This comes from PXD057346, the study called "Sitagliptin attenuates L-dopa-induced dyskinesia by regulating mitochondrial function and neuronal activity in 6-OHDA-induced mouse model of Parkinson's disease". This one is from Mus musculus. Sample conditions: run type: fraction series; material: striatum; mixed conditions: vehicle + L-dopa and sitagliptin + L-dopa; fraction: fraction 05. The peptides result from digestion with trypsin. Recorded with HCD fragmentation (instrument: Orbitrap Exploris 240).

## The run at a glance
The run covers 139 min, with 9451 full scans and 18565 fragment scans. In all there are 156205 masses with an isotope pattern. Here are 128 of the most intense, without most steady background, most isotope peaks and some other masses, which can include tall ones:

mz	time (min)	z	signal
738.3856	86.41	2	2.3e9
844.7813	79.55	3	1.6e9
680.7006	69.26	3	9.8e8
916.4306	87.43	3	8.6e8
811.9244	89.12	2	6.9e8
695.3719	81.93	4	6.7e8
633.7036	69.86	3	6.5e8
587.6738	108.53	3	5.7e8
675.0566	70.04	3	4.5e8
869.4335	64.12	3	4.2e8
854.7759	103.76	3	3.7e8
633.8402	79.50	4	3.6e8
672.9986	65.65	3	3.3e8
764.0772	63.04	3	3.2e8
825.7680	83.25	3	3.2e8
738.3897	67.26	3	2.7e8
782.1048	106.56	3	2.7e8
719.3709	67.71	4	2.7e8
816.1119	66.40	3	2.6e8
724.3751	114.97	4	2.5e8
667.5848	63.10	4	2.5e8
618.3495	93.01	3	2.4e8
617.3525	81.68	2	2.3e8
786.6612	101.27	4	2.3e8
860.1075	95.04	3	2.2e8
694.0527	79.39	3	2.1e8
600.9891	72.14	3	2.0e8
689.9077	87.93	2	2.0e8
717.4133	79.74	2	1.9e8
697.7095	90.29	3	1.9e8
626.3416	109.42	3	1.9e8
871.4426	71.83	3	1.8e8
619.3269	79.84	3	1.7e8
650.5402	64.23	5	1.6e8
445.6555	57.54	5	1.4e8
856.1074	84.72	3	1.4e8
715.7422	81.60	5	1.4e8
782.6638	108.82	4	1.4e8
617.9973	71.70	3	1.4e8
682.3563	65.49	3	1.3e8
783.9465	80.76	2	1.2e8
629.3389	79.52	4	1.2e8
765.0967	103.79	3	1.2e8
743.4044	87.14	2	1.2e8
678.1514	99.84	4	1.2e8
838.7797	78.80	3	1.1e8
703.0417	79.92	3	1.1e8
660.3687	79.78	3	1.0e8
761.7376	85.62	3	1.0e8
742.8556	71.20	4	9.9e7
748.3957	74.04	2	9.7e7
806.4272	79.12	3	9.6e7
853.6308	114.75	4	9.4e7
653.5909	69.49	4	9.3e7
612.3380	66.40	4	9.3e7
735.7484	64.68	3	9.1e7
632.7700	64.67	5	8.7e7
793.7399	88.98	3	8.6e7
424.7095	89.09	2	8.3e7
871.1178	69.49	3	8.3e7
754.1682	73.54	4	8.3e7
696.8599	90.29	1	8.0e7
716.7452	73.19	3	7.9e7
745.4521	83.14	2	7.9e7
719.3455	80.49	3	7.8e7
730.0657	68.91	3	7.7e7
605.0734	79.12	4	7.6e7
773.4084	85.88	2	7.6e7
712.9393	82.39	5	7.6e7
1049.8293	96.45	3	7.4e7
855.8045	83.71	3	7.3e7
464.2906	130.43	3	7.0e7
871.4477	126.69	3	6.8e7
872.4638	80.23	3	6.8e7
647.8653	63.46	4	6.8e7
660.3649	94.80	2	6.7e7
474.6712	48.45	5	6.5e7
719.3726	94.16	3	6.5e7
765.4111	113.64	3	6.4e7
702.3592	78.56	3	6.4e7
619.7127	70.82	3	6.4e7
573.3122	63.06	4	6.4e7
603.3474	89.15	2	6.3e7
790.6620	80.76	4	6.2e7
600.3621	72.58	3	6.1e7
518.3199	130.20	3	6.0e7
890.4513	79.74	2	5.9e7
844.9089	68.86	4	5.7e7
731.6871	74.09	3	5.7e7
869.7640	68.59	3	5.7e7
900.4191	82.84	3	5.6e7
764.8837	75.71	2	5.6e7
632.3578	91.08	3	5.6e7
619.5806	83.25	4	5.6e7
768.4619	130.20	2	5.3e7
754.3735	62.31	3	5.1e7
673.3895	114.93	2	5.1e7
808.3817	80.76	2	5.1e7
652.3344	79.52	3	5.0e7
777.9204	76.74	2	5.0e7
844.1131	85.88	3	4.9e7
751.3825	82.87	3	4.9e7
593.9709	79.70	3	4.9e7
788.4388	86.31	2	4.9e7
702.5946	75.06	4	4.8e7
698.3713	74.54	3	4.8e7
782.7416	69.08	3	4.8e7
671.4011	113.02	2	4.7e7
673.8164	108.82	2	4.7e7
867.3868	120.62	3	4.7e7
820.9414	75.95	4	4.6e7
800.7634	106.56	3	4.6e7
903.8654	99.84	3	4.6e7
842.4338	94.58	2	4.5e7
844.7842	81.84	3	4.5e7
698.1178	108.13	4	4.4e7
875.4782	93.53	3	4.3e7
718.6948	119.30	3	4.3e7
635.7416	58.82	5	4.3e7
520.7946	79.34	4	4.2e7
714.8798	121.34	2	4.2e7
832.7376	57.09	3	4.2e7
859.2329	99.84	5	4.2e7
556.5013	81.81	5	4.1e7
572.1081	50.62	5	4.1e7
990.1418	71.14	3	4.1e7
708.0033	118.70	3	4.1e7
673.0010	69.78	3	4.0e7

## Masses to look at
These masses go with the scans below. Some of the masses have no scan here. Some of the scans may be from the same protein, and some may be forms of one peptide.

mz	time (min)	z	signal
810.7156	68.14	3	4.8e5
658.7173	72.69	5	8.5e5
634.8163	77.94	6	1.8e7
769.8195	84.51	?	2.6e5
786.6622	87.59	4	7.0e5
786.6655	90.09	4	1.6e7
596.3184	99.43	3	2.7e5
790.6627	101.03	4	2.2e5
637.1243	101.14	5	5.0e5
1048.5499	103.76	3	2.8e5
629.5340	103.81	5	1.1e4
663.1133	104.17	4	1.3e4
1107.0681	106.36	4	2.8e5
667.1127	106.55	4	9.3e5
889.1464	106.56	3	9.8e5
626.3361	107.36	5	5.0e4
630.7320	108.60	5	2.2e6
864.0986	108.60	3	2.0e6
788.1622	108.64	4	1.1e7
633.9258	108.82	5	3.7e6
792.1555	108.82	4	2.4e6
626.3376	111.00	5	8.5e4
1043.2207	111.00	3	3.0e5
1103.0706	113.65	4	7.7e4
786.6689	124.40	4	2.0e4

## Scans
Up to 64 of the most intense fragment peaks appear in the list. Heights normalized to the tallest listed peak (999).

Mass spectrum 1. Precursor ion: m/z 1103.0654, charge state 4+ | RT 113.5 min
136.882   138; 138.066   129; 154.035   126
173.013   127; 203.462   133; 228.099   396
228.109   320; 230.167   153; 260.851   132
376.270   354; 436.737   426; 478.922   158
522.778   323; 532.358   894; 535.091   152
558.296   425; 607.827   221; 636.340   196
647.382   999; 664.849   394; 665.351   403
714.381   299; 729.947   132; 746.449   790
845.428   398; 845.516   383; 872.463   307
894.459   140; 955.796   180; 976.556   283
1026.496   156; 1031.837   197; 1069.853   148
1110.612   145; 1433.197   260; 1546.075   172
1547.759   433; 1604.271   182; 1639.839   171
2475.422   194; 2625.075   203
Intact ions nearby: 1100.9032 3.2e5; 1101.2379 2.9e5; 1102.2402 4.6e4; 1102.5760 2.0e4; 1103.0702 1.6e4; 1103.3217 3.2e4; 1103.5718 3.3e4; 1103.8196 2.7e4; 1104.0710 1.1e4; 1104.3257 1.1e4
Candidates, best first:
1. (+229.16)-RGTGGVDTAAVGGVFDVSNADRLGFSEVELVQMVVDGVK(+229.16) [fairly high, 90%]
From: Creatine kinase B-type (Ckb, Q04447)
Identified fragments: [(647.382, "y4"), (532.358, "y3"), (746.449, "y5"), (436.737, "b7 2+"), (558.296, "b10 2+"), (665.351, "b13 2+ iso1"), (845.428, "b16 2+"), (664.849, "b13 2+"), (845.516, "y6"), (376.270, "y1"), (522.778, "b9 2+"), (872.463, "b7"), (714.381, "b14 2+"), (976.556, "y7"), (1433.197, "b27 2+"), (607.827, "b11 2+"), (1031.837, "b29 3+"), (636.340, "b12 2+"), (955.796, "b27 3+"), (230.167, "cleaved tag")]

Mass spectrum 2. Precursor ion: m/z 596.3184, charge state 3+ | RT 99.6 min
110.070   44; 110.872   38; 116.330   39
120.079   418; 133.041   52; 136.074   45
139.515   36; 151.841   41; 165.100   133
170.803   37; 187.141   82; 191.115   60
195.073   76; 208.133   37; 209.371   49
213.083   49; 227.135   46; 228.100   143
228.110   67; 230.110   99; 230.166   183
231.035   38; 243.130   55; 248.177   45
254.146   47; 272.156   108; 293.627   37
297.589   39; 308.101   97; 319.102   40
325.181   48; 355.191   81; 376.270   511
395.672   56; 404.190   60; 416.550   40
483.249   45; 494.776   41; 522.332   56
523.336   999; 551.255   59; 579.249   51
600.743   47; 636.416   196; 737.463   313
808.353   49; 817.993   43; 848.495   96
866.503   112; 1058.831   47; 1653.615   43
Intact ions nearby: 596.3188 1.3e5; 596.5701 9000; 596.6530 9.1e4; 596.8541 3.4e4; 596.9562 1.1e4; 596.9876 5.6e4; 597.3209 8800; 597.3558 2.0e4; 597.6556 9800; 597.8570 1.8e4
Candidates, best first:
1. FC(+57.02)TGLTQIETLFK(+229.16) [high, 99%]
From: Creatine kinase B-type (Ckb, Q04447)
Identified fragments: [(523.336, "y2"), (376.270, "y1"), (120.079, "imm. F"), (737.463, "y4"), (636.416, "y3"), (230.166, "cleaved tag"), (866.503, "y5"), (272.156, "internal TGL"), (230.110, "internal TQ"), (308.101, "b2"), (848.495, "y5-H2O"), (551.255, "a5"), (243.130, "internal IE"), (133.041, "imm. C(cam)"), (579.249, "b5"), (808.353, "b7"), (254.146, "internal TGL-H2O"), (319.102, "internal C(+57.02)TG")]

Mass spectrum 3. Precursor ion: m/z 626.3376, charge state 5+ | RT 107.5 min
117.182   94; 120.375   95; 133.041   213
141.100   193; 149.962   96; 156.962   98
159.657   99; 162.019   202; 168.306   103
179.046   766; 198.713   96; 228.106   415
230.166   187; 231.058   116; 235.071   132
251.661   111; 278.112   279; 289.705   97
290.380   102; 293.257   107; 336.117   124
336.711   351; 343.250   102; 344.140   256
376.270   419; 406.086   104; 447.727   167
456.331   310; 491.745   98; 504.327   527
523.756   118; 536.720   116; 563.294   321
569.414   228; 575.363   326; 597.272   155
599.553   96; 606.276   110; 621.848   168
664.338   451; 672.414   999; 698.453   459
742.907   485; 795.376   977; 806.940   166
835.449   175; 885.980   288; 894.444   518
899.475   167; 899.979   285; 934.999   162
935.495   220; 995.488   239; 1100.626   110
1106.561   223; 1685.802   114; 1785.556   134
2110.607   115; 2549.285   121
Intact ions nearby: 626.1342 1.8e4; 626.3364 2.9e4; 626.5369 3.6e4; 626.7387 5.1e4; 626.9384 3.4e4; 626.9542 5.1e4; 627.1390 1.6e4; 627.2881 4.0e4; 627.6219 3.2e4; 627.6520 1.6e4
Candidates, best first:
1. (+229.16)-LLIEMEQRLEQGQAIDDLMPAQK(+229.16) [high, 99%]
From: Creatine kinase B-type (Ckb, Q04447)
Identified fragments: [(672.414, "y4"), (504.327, "y2"), (742.907, "b10 2+"), (698.453, "b4"), (376.270, "y1"), (336.711, "y4 2+"), (575.363, "y3"), (456.331, "b2"), (899.979, "b13 2+ iso1"), (344.140, "internal IDD"), (569.414, "b3"), (1106.561, "b17 2+"), (935.495, "b14 2+ iso1"), (230.166, "cleaved tag"), (835.449, "b12 2+"), (621.848, "b8 2+"), (899.475, "b13 2+"), (806.940, "b11 2+"), (934.999, "b14 2+"), (343.250, "b1")]

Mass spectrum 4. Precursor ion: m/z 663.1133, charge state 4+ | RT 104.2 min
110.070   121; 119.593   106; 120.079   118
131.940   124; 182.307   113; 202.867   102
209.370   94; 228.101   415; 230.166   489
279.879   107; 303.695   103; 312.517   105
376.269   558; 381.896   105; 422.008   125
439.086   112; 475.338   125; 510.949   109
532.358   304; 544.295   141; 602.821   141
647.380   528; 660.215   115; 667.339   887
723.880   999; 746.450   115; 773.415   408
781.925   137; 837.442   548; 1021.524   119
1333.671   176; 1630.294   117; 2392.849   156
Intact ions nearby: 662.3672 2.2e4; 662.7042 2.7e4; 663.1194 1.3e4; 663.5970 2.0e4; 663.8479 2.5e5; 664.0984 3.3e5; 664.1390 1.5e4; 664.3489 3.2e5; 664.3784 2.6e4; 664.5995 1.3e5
Relative to scan 1, the neutral mass is about 1759.81 Da lighter. Shared peaks include that scan's y1, y3, y4 and y5.
Candidates, best first:
1. (+229.16)-ADRLGFSEVELVQMVVDGVK(+229.16) [high, 98%]
From: Creatine kinase B-type (Ckb, Q04447)
Identified fragments: [(723.880, "b11 2+"), (667.339, "b10 2+"), (376.269, "y1"), (837.442, "b13 2+"), (647.380, "y4"), (230.166, "cleaved tag"), (773.415, "b12 2+"), (532.358, "y3"), (1333.671, "b10"), (544.295, "y8-NH3 2+"), (602.821, "b9 2+"), (475.338, "y2"), (120.079, "imm. F"), (746.450, "y5")]

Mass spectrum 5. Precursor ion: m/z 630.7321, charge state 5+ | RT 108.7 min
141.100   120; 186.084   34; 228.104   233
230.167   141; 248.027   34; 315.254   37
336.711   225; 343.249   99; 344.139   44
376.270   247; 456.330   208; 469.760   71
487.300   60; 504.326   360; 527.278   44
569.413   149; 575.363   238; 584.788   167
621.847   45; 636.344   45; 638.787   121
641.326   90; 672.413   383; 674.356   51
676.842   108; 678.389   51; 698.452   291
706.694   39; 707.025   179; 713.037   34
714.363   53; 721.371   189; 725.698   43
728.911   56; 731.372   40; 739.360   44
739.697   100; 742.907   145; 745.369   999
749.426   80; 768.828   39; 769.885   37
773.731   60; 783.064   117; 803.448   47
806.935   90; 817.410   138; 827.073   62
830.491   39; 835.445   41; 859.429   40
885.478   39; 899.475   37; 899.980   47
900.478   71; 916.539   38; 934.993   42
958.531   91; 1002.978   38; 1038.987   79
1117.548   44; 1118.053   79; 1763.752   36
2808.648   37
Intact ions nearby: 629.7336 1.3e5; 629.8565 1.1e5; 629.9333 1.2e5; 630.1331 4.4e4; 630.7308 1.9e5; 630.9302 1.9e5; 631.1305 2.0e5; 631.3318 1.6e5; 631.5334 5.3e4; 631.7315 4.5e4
Compared with scan 3, the neutral mass is about 21.97 Da heavier. Recurring here: scan 3's b12 2+, b13 2+, b14 2+, y1, y2, y3, y4 and y4 2+. Moved by the same mass, divided by the ion's charge: scan 3's b17 2+ to 1117.548.
Candidates, best first:
1. (+229.16)-LLIEMEQRLEQGQAIDDLMPAQK(+229.16) + a sodium ion in place of a proton (+21.982 Da) (site open) [fairly high, 90%]
From: Creatine kinase B-type (Ckb, Q04447)
Identified fragments: [(672.413, "y4"), (504.326, "y2"), (698.452, "b4"), (376.270, "y1"), (575.363, "y3"), (336.711, "y4 2+"), (456.330, "b2"), (584.788, "y8 2+"), (569.413, "b3"), (742.907, "b10 2+"), (230.167, "cleaved tag"), (676.842, "y10 2+"), (343.249, "b1"), (958.531, "b6"), (806.935, "b11 2+"), (641.326, "y9 2+"), (1118.053, "b17 2+ iso1"), (900.478, "b13 2+ iso2"), (487.300, "y2-NH3"), (678.389, "b9 2+"), (803.448, "y5"), (899.980, "b13 2+ iso1"), (621.847, "b8 2+"), (1117.548, "b17 2+"), (527.278, "y7 2+"), (934.993, "b14 2+"), (835.445, "b12 2+"), (731.372, "y17 3+"), (916.539, "y6"), (315.254, "a1"), (899.475, "b13 2+"), (186.084, "internal QG")]

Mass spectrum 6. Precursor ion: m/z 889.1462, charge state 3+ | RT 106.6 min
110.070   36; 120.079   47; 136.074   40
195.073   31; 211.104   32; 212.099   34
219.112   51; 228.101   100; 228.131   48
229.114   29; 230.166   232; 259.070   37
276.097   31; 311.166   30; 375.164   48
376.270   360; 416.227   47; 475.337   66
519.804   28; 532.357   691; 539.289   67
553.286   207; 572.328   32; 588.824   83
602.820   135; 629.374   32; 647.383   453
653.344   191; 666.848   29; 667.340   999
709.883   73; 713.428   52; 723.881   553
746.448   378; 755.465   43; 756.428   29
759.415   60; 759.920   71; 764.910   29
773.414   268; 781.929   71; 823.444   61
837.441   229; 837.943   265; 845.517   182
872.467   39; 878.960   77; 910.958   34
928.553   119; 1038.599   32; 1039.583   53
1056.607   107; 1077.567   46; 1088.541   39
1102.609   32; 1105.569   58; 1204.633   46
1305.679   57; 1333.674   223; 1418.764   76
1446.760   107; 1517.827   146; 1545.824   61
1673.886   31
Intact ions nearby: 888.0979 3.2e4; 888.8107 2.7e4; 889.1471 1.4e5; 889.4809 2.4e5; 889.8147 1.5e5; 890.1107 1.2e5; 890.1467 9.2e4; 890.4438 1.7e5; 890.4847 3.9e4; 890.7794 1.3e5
Relative to scan 4, the neutral mass is about 15.99 Da heavier. Shared peaks include scan 4's b11 2+, b12 2+, b13 2+, y1, y2, y3, y4 and y5.
Candidates, best first:
1. (+229.16)-ADRLGFSEVELVQM(+15.99)VVDGVK(+229.16) [high, 99%]
From: Creatine kinase B-type (Ckb, Q04447)
Identified fragments: [(667.340, "b10 2+"), (532.357, "y3"), (723.881, "b11 2+"), (647.383, "y4"), (746.448, "y5"), (376.270, "y1"), (773.414, "b12 2+"), (837.943, "b13 2+ iso1"), (230.166, "cleaved tag"), (837.441, "b13 2+"), (1333.674, "b10"), (553.286, "b8 2+"), (845.517, "y6"), (1517.827, "a12"), (602.820, "b9 2+"), (928.553, "y7-CH4SO"), (1056.607, "y8-CH4SO"), (1446.760, "b11"), (1418.764, "a11"), (475.337, "y2"), (1545.824, "b12"), (1105.569, "b8"), (1305.679, "a10"), (228.131, "internal VQ"), (375.164, "internal VQM(+15.99)"), (120.079, "imm. F"), (416.227, "b2"), (1204.633, "b9"), (1077.567, "a8"), (872.467, "b6-NH3"), (1088.541, "b8-NH3"), (910.958, "b14 2+"), (572.328, "b3"), (211.104, "internal EV-H2O"), (629.374, "y4-H2O"), (276.097, "internal QM(+15.99)"), (1673.886, "b13"), (229.114, "internal EV")]

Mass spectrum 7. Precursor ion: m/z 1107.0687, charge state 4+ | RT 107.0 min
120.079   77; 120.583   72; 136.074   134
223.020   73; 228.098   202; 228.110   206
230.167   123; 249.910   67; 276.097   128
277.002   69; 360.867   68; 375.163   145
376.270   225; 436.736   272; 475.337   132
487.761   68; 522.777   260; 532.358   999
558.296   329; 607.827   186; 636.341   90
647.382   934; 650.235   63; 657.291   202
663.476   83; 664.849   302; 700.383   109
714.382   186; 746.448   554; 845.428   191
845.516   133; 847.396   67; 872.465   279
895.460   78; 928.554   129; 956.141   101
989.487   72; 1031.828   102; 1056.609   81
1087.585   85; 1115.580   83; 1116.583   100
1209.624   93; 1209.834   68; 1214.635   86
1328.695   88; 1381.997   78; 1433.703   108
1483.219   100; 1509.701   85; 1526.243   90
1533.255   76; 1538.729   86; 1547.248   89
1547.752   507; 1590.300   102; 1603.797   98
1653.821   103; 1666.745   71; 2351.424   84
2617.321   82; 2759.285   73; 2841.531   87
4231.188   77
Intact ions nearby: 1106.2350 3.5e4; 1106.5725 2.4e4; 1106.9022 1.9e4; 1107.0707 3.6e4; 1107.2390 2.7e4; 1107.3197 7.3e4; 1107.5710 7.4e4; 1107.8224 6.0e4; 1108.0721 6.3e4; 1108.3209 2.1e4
Relative to scan 1, the neutral mass is about 16.01 Da heavier. Shared peaks include scan 1's b14 2+, b16 2+, b29 3+, y1, y3, y4, y5 and y6.
Candidates, best first:
1. (+229.16)-RGTGGVDTAAVGGVFDVSNADRLGFSEVELVQM(+15.99)VVDGVK(+229.16) [fairly high, 90%]
From: Creatine kinase B-type (Ckb, Q04447)
Identified fragments: [(532.358, "y3"), (647.382, "y4"), (746.448, "y5"), (558.296, "b10 2+"), (664.849, "b13 2+"), (872.465, "b7"), (436.736, "b7 2+"), (522.777, "b9 2+"), (376.270, "y1"), (845.428, "b16 2+"), (607.827, "b11 2+"), (714.382, "b14 2+"), (375.163, "internal VQM(+15.99)"), (845.516, "y6"), (475.337, "y2"), (928.554, "y7-CH4SO"), (276.097, "internal QM(+15.99)"), (230.167, "cleaved tag"), (1031.828, "b29 3+"), (1116.583, "b10 iso1"), (1603.797, "b30 2+"), (1209.624, "y20-H2O 2+"), (636.341, "b12 2+"), (1547.248, "b29 2+"), (1328.695, "b13"), (1538.729, "b29-NH3 2+"), (1087.585, "a10"), (1115.580, "b10"), (1056.609, "y8-CH4SO"), (120.079, "imm. F")]

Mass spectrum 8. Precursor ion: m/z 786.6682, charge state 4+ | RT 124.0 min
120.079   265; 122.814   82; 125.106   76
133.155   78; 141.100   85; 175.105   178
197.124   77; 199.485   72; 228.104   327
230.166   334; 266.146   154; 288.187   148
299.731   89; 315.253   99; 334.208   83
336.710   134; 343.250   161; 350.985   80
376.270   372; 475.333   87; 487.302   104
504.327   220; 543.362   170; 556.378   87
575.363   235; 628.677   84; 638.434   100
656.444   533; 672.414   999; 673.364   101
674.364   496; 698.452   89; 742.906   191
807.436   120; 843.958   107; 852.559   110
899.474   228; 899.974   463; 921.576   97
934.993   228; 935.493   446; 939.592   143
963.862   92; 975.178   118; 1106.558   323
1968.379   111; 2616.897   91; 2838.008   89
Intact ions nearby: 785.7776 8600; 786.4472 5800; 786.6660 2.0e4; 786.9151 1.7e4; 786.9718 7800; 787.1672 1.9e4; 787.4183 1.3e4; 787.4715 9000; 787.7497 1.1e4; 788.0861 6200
Against scan 3, the neutral mass is about 15.99 Da heavier. Shared peaks include scan 3's b13 2+, b14 2+, b17 2+, y1, y2, y3, y4 and y4 2+.
Candidates, best first:
1. (+229.16)-LLIEMEQRLEQGQAIDDLM(+15.99)PAQK(+229.16) [fairly high, 90%]
From: Creatine kinase B-type (Ckb, Q04447)
Identified fragments: [(672.414, "y4"), (899.974, "b13 2+ iso1"), (935.493, "b14 2+ iso1"), (376.270, "y1"), (230.166, "cleaved tag"), (1106.558, "b17 2+"), (575.363, "y3"), (934.993, "b14 2+"), (899.474, "b13 2+"), (504.327, "y2"), (742.906, "b10 2+"), (343.250, "b1"), (288.187, "y3 2+"), (336.710, "y4 2+"), (487.302, "y2-NH3"), (315.253, "a1"), (698.452, "b4")]

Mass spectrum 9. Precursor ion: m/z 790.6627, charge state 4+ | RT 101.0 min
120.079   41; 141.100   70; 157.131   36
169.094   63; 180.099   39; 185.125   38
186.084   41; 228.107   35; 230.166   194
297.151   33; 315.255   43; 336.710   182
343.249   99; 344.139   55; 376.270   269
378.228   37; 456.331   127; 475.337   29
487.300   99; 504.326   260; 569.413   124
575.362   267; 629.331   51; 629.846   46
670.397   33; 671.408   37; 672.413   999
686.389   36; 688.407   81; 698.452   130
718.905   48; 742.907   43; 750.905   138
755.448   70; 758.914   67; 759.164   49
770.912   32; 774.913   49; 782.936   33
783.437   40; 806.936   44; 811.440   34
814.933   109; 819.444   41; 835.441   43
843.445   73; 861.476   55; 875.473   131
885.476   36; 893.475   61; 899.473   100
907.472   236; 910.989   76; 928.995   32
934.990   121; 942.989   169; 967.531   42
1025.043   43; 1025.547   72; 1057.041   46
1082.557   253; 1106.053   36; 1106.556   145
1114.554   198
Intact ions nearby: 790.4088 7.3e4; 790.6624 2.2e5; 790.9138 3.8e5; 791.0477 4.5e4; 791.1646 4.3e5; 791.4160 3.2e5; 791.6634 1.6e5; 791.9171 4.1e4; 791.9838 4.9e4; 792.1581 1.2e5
Against scan 8, the neutral mass is about 15.98 Da heavier. Shared peaks include that scan's b1, b4, y1, y2, y3, y4 and y4 2+. Shifted by that mass, divided by the ion's charge: that scan's b10 2+ to 750.905, b13 2+ to 907.472, b14 2+ to 942.989, b17 2+ to 1114.554.
Candidates, best first:
1. (+229.16)-LLIEM(+15.99)EQRLEQGQAIDDLM(+15.99)PAQK(+229.16) [high, 99%]
From: Creatine kinase B-type (Ckb, Q04447)
Identified fragments: [(672.413, "y4"), (376.270, "y1"), (575.362, "y3"), (504.326, "y2"), (907.472, "b13 2+"), (1114.554, "b17 2+"), (230.166, "cleaved tag"), (336.710, "y4 2+"), (942.989, "b14 2+"), (750.905, "b10 2+"), (698.452, "b4"), (456.331, "b2"), (569.413, "b3"), (814.933, "b11 2+"), (343.249, "b1"), (487.300, "y2-NH3"), (843.445, "b12 2+"), (141.100, "internal PA-CO"), (755.448, "y5-CH4SO"), (169.094, "internal PA"), (344.139, "internal IDD"), (629.331, "y9-H2O 2+"), (1057.041, "b16 2+"), (629.846, "b8 2+"), (315.255, "a1"), (819.444, "y5"), (186.084, "internal QG"), (185.125, "internal AI"), (157.131, "internal AI-CO"), (686.389, "b9 2+"), (1106.053, "b17-NH3 2+"), (297.151, "internal PAQ")]

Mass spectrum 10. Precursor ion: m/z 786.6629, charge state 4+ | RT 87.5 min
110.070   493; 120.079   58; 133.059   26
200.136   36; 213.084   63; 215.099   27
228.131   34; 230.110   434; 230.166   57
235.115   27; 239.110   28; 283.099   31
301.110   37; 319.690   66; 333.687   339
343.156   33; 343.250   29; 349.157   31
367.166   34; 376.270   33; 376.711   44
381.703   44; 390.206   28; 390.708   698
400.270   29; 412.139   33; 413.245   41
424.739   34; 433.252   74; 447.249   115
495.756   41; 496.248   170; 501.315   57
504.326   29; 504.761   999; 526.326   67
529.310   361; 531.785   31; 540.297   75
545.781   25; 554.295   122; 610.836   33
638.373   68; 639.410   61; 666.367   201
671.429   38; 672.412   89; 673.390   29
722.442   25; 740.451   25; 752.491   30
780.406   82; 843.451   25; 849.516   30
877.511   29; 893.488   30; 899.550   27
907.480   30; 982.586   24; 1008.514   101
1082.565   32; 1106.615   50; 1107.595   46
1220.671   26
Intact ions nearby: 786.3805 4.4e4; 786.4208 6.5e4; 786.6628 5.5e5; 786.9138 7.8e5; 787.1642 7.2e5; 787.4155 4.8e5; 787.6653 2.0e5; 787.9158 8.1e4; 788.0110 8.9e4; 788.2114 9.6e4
Same precursor as scan 8, but 36 min earlier. A modification may sit on another residue here, which would move the fragments between the two sites. Shared peaks include that scan's b1, y1, y2 and y4.
Candidates, best first:
1. (+229.16)-LLIEM(+15.99)EQRLEQGQAIDDLMPAQK(+229.16) [fairly high, 85%]
From: Creatine kinase B-type (Ckb, Q04447)
Identified fragments: [(672.412, "y4"), (230.166, "cleaved tag"), (376.270, "y1"), (907.480, "b13 2+"), (343.250, "b1"), (504.326, "y2"), (843.451, "b12 2+")]

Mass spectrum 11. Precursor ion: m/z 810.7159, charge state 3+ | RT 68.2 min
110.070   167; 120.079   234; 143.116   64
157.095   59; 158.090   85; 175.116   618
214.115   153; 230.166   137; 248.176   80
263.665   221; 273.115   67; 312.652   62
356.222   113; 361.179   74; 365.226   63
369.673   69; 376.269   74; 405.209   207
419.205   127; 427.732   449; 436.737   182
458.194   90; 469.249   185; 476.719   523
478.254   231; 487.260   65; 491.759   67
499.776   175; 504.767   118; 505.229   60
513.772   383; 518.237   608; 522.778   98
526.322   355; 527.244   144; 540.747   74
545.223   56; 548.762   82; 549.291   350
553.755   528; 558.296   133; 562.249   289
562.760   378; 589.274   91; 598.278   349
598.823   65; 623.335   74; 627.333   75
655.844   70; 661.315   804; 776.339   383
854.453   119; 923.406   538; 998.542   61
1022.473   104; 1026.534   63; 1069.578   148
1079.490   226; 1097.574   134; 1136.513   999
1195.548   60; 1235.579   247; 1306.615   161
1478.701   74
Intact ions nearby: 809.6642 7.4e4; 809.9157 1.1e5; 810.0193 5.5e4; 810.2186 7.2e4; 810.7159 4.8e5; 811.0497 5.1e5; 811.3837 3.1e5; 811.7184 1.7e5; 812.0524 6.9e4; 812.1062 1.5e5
Candidates, best first:
1. (+229.16)-RGT(+79.97)GGVDTAAVGGVFDVSNADR [high, 98%]
From: Creatine kinase B-type (Ckb, Q04447)
Identified fragments: [(1136.513, "y11"), (661.315, "y6"), (175.116, "y1"), (518.237, "b8-H2O 2+"), (923.406, "y8"), (553.755, "b9-H2O 2+"), (476.719, "b7 2+"), (427.732, "b7-H3PO4 2+"), (513.772, "b9-H3PO4 2+"), (776.339, "y7"), (562.760, "b9 2+"), (526.322, "b3-H3PO4"), (549.291, "b10-H3PO4 2+"), (598.278, "b10 2+"), (562.249, "y5"), (1235.579, "y12"), (120.079, "imm. F"), (478.254, "b8-H3PO4 2+"), (1079.490, "y10"), (263.665, "b3-H3PO4 2+"), (1306.615, "y13"), (214.115, "internal GGV"), (527.244, "b8 2+"), (230.166, "cleaved tag"), (1097.574, "b10-H3PO4"), (419.205, "b6 2+"), (854.453, "b7-H3PO4"), (1022.473, "y9"), (589.274, "b10-H2O 2+"), (458.194, "y4-NH3"), (158.090, "y1-NH3"), (627.333, "b12-H3PO4 2+"), (1478.701, "y15"), (361.179, "y3"), (655.844, "b13-H3PO4 2+"), (369.673, "b5 2+"), (273.115, "y2-NH3"), (598.823, "b11-H3PO4 2+"), (1026.534, "b9-H3PO4"), (312.652, "b3 2+"), (1195.548, "b10"), (157.095, "internal GV"), (545.223, "y5-NH3")]

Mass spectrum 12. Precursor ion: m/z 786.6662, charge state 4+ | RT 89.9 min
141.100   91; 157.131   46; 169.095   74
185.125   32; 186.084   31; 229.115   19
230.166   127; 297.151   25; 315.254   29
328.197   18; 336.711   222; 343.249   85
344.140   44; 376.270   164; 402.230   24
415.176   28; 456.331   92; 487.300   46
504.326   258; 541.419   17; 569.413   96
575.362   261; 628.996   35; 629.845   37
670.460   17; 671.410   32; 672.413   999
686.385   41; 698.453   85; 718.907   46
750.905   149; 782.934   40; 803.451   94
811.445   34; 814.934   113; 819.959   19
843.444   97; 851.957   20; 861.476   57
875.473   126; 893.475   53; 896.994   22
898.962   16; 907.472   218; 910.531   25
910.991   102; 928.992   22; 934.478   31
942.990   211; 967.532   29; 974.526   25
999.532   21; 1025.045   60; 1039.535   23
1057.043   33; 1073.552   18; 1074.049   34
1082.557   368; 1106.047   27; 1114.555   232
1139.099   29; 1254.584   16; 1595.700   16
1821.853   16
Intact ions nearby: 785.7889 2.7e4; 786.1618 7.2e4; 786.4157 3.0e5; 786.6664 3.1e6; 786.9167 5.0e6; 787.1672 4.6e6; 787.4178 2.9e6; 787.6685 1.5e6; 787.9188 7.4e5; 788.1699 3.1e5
The same precursor as scan 8, but 34 min earlier. A modification may sit on another residue here, which would move the fragments between the two sites. Shared peaks include that scan's b1, b4, y1, y2, y3, y4 and y4 2+.
Candidates, best first:
1. (+229.16)-LLIEM(+15.99)EQRLEQGQAIDDLMPAQK(+229.16) [high, 99%]
From: Creatine kinase B-type (Ckb, Q04447)
Identified fragments: [(672.413, "y4"), (575.362, "y3"), (504.326, "y2"), (1114.555, "b17 2+"), (336.711, "y4 2+"), (907.472, "b13 2+"), (942.990, "b14 2+"), (376.270, "y1"), (750.905, "b10 2+"), (230.166, "cleaved tag"), (814.934, "b11 2+"), (843.444, "b12 2+"), (569.413, "b3"), (803.451, "y5"), (456.331, "b2"), (141.100, "internal PA-CO"), (698.453, "b4"), (343.249, "b1"), (169.095, "internal PA"), (157.131, "internal AI-CO"), (487.300, "y2-NH3"), (344.140, "internal IDD"), (686.385, "b9 2+"), (629.845, "b8 2+"), (1057.043, "b16 2+"), (185.125, "internal AI"), (186.084, "internal QG"), (315.254, "a1"), (415.176, "internal AIDD"), (1106.047, "b17-NH3 2+"), (297.151, "internal PAQ"), (910.531, "b6-CH4SO"), (974.526, "b6"), (402.230, "y5 2+"), (999.532, "b15 2+"), (229.115, "internal ID"), (328.197, "y4-NH3 2+"), (670.460, "a4"), (541.419, "a3"), (898.962, "b13-NH3 2+")]

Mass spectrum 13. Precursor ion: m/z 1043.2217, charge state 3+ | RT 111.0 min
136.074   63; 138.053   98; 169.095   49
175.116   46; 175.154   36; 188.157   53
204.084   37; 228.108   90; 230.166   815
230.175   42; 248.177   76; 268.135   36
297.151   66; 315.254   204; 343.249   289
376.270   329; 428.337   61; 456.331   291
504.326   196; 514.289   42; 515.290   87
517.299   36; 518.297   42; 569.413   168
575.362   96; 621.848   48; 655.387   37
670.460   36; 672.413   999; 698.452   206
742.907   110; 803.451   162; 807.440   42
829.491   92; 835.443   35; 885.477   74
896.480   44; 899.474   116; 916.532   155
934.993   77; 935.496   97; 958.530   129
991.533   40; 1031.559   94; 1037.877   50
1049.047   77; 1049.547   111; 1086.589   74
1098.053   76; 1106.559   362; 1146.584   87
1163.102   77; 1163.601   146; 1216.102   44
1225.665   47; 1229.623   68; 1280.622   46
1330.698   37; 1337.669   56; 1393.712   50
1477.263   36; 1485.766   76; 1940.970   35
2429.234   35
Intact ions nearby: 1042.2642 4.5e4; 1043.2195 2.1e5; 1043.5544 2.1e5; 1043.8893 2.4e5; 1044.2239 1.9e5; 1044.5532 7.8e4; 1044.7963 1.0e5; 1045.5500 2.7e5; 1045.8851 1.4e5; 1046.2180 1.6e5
Same neutral mass as scan 3, at another charge, but 4 min later. Recurring here: scan 3's b12 2+, b13 2+, b14 2+, b17 2+, y1, y2, y3 and y4.
Candidates, best first:
1. (+229.16)-LLIEMEQRLEQGQAIDDLMPAQK(+229.16) [high, 99%]
From: Creatine kinase B-type (Ckb, Q04447)
Identified fragments: [(672.413, "y4"), (230.166, "cleaved tag"), (1106.559, "b17 2+"), (376.270, "y1"), (456.331, "b2"), (343.249, "b1"), (698.452, "b4"), (315.254, "a1"), (504.326, "y2"), (569.413, "b3"), (803.451, "y5"), (916.532, "y6"), (1163.601, "b18 2+ iso1"), (958.530, "b6"), (899.474, "b13 2+"), (1049.547, "b16 2+ iso1"), (742.907, "b10 2+"), (935.496, "b14 2+ iso1"), (575.362, "y3"), (1031.559, "y7"), (829.491, "b5"), (1146.584, "y8"), (1049.047, "b16 2+"), (1163.102, "b18 2+"), (934.993, "b14 2+"), (1098.053, "b17-NH3 2+"), (1086.589, "b7"), (297.151, "internal PAQ"), (428.337, "a2"), (169.095, "internal PA"), (621.848, "b8 2+"), (1225.665, "b8-NH3"), (991.533, "b15 2+"), (655.387, "y4-NH3"), (1330.698, "y10"), (670.460, "a4"), (835.443, "b12 2+")]

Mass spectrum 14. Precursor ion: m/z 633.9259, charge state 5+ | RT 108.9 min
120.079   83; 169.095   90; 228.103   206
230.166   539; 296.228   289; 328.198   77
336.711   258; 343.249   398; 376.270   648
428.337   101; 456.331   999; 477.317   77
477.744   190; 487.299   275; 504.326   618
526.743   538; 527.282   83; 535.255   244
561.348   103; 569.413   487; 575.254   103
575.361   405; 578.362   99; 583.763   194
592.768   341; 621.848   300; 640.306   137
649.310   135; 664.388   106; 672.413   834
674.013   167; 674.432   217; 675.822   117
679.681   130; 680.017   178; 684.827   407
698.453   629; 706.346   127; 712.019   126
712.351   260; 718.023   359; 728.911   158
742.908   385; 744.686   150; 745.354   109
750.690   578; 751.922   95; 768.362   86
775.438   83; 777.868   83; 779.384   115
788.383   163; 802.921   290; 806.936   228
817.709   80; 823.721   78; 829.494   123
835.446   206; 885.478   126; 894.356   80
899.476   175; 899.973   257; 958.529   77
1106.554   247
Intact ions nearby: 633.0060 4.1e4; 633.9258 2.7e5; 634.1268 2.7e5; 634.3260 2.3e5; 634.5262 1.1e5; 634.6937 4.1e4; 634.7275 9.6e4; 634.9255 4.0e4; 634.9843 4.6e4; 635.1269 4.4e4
Relative to scan 3, the neutral mass is about 37.94 Da heavier. The peaks in common include scan 3's b11 2+, b12 2+, b13 2+, y1, y2, y3, y4 and y4 2+.
Candidates, best first:
1. (+229.16)-LLIEMEQRLEQGQAIDDLMPAQK(+229.16) with a calcium ion in place of two protons (+37.947 Da); the site is not settled [fairly high, 90%]
From: Creatine kinase B-type (Ckb, Q04447)
Identified fragments: [(456.331, "b2"), (672.413, "y4"), (376.270, "y1"), (698.453, "b4"), (504.326, "y2"), (230.166, "cleaved tag"), (526.743, "y7-NH3 2+"), (569.413, "b3"), (684.827, "y10 2+"), (575.361, "y3"), (343.249, "b1"), (742.908, "b10 2+"), (592.768, "y8 2+"), (621.848, "b8 2+"), (487.299, "y2-NH3"), (336.711, "y4 2+"), (899.973, "b13 2+ iso1"), (535.255, "y7 2+"), (806.936, "b11 2+"), (835.446, "b12 2+"), (583.763, "y8-H2O 2+"), (899.476, "b13 2+"), (640.306, "y9-H2O 2+"), (649.310, "y9 2+"), (829.494, "b5"), (675.822, "y10-H2O 2+"), (428.337, "a2"), (169.095, "internal PA"), (768.362, "y12-H2O 2+"), (527.282, "internal EQRL"), (958.529, "b6"), (328.198, "y4-NH3 2+")]

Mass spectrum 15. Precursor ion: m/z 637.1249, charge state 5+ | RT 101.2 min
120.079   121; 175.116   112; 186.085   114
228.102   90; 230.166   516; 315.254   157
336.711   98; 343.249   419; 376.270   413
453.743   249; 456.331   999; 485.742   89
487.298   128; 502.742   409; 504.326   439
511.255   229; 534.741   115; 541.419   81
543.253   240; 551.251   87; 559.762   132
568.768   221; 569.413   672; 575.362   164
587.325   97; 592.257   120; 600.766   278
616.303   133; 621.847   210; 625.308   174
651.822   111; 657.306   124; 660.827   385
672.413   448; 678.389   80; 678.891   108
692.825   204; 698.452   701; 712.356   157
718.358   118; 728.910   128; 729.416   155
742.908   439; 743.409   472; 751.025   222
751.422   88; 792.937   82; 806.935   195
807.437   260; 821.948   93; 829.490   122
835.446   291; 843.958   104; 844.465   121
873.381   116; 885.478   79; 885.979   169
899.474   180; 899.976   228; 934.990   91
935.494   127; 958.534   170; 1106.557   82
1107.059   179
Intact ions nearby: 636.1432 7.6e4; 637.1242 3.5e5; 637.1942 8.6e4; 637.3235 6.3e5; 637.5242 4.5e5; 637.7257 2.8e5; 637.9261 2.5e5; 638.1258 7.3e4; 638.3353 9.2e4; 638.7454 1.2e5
Candidates, best first: none found

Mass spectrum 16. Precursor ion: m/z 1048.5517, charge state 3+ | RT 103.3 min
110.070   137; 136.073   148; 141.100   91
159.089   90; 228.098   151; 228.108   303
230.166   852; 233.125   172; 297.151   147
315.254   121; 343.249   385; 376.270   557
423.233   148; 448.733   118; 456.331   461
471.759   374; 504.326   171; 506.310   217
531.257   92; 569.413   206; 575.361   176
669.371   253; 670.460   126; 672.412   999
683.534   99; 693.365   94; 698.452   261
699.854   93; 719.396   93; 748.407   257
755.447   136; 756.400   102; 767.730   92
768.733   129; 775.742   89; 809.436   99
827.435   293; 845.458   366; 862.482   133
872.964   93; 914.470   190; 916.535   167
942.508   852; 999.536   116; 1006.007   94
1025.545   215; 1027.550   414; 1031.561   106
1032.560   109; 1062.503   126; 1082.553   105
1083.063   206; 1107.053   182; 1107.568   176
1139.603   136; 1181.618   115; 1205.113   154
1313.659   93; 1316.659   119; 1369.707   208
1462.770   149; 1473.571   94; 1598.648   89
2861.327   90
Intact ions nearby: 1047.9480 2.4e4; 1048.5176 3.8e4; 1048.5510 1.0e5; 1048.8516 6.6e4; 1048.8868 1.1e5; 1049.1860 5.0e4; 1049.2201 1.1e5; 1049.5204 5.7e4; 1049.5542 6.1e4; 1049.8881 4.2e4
Same neutral mass as scan 12, at another charge, but 13 min later. Recurring here: scan 12's b2, b3, b4, b15 2+, y1, y2, y3 and y4.
Candidates, best first:
1. (+229.16)-LLIEM(+15.99)EQRLEQGQAIDDLMPAQK(+229.16) [high, 99%]
From: Creatine kinase B-type (Ckb, Q04447)
Identified fragments: [(672.412, "y4"), (230.166, "cleaved tag"), (376.270, "y1"), (456.331, "b2"), (343.249, "b1"), (698.452, "b4"), (569.413, "b3"), (575.361, "y3"), (504.326, "y2"), (916.535, "y6"), (297.151, "internal PAQ"), (670.460, "a4"), (315.254, "a1"), (999.536, "b15 2+"), (1032.560, "y7 iso1"), (1031.561, "y7")]

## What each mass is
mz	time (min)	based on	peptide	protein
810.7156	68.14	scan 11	(+229.16)-RGT(+79.97)GGVDTAAVGGVFDVSNADR	Ckb
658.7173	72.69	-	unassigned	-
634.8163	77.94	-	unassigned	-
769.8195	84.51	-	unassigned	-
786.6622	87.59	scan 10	(+229.16)-LLIEM(+15.99)EQRLEQGQAIDDLMPAQK(+229.16)	Ckb
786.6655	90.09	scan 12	(+229.16)-LLIEM(+15.99)EQRLEQGQAIDDLMPAQK(+229.16)	Ckb
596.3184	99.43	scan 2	FC(+57.02)TGLTQIETLFK(+229.16)	Ckb
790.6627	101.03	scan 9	(+229.16)-LLIEM(+15.99)EQRLEQGQAIDDLM(+15.99)PAQK(+229.16)	Ckb
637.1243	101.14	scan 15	unassigned	-
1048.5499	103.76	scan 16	(+229.16)-LLIEM(+15.99)EQRLEQGQAIDDLMPAQK(+229.16)	Ckb
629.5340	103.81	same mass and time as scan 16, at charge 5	(+229.16)-LLIEM(+15.99)EQRLEQGQAIDDLMPAQK(+229.16)	Ckb
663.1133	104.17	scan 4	(+229.16)-ADRLGFSEVELVQMVVDGVK(+229.16)	Ckb
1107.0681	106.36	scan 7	(+229.16)-RGTGGVDTAAVGGVFDVSNADRLGFSEVELVQM(+15.99)VVDGVK(+229.16)	Ckb
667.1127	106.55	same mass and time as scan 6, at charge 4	(+229.16)-ADRLGFSEVELVQM(+15.99)VVDGVK(+229.16)	Ckb
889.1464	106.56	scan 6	(+229.16)-ADRLGFSEVELVQM(+15.99)VVDGVK(+229.16)	Ckb
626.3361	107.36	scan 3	(+229.16)-LLIEMEQRLEQGQAIDDLMPAQK(+229.16)	Ckb
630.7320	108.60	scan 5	(+229.16)-LLIEMEQRLEQGQAIDDLMPAQK(+229.16), carrying a sodium ion in place of a proton (+21.982 Da) at an undetermined site	Ckb
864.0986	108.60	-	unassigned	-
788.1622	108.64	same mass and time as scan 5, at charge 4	(+229.16)-LLIEMEQRLEQGQAIDDLMPAQK(+229.16) + a sodium ion in place of a proton (+21.982 Da) (site open)	Ckb
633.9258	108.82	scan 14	(+229.16)-LLIEMEQRLEQGQAIDDLMPAQK(+229.16) with a calcium ion in place of two protons (+37.947 Da); the site is not settled	Ckb
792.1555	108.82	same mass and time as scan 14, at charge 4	(+229.16)-LLIEMEQRLEQGQAIDDLMPAQK(+229.16) + a calcium ion in place of two protons (+37.947 Da) (site open)	Ckb
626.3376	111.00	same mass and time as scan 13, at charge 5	(+229.16)-LLIEMEQRLEQGQAIDDLMPAQK(+229.16)	Ckb
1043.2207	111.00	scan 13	(+229.16)-LLIEMEQRLEQGQAIDDLMPAQK(+229.16)	Ckb
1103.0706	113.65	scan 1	(+229.16)-RGTGGVDTAAVGGVFDVSNADRLGFSEVELVQMVVDGVK(+229.16)	Ckb
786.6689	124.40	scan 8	(+229.16)-LLIEMEQRLEQGQAIDDLM(+15.99)PAQK(+229.16)	Ckb

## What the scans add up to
- Scans 1, 2, 3, 4, 5, 6, 7, 8, 9, 10, 11, 12, 13, 14 and 16: 5 peptides of Creatine kinase B-type (Ckb, Q04447). These scans cover residues 253-265 and 320-381 of its 381 residues.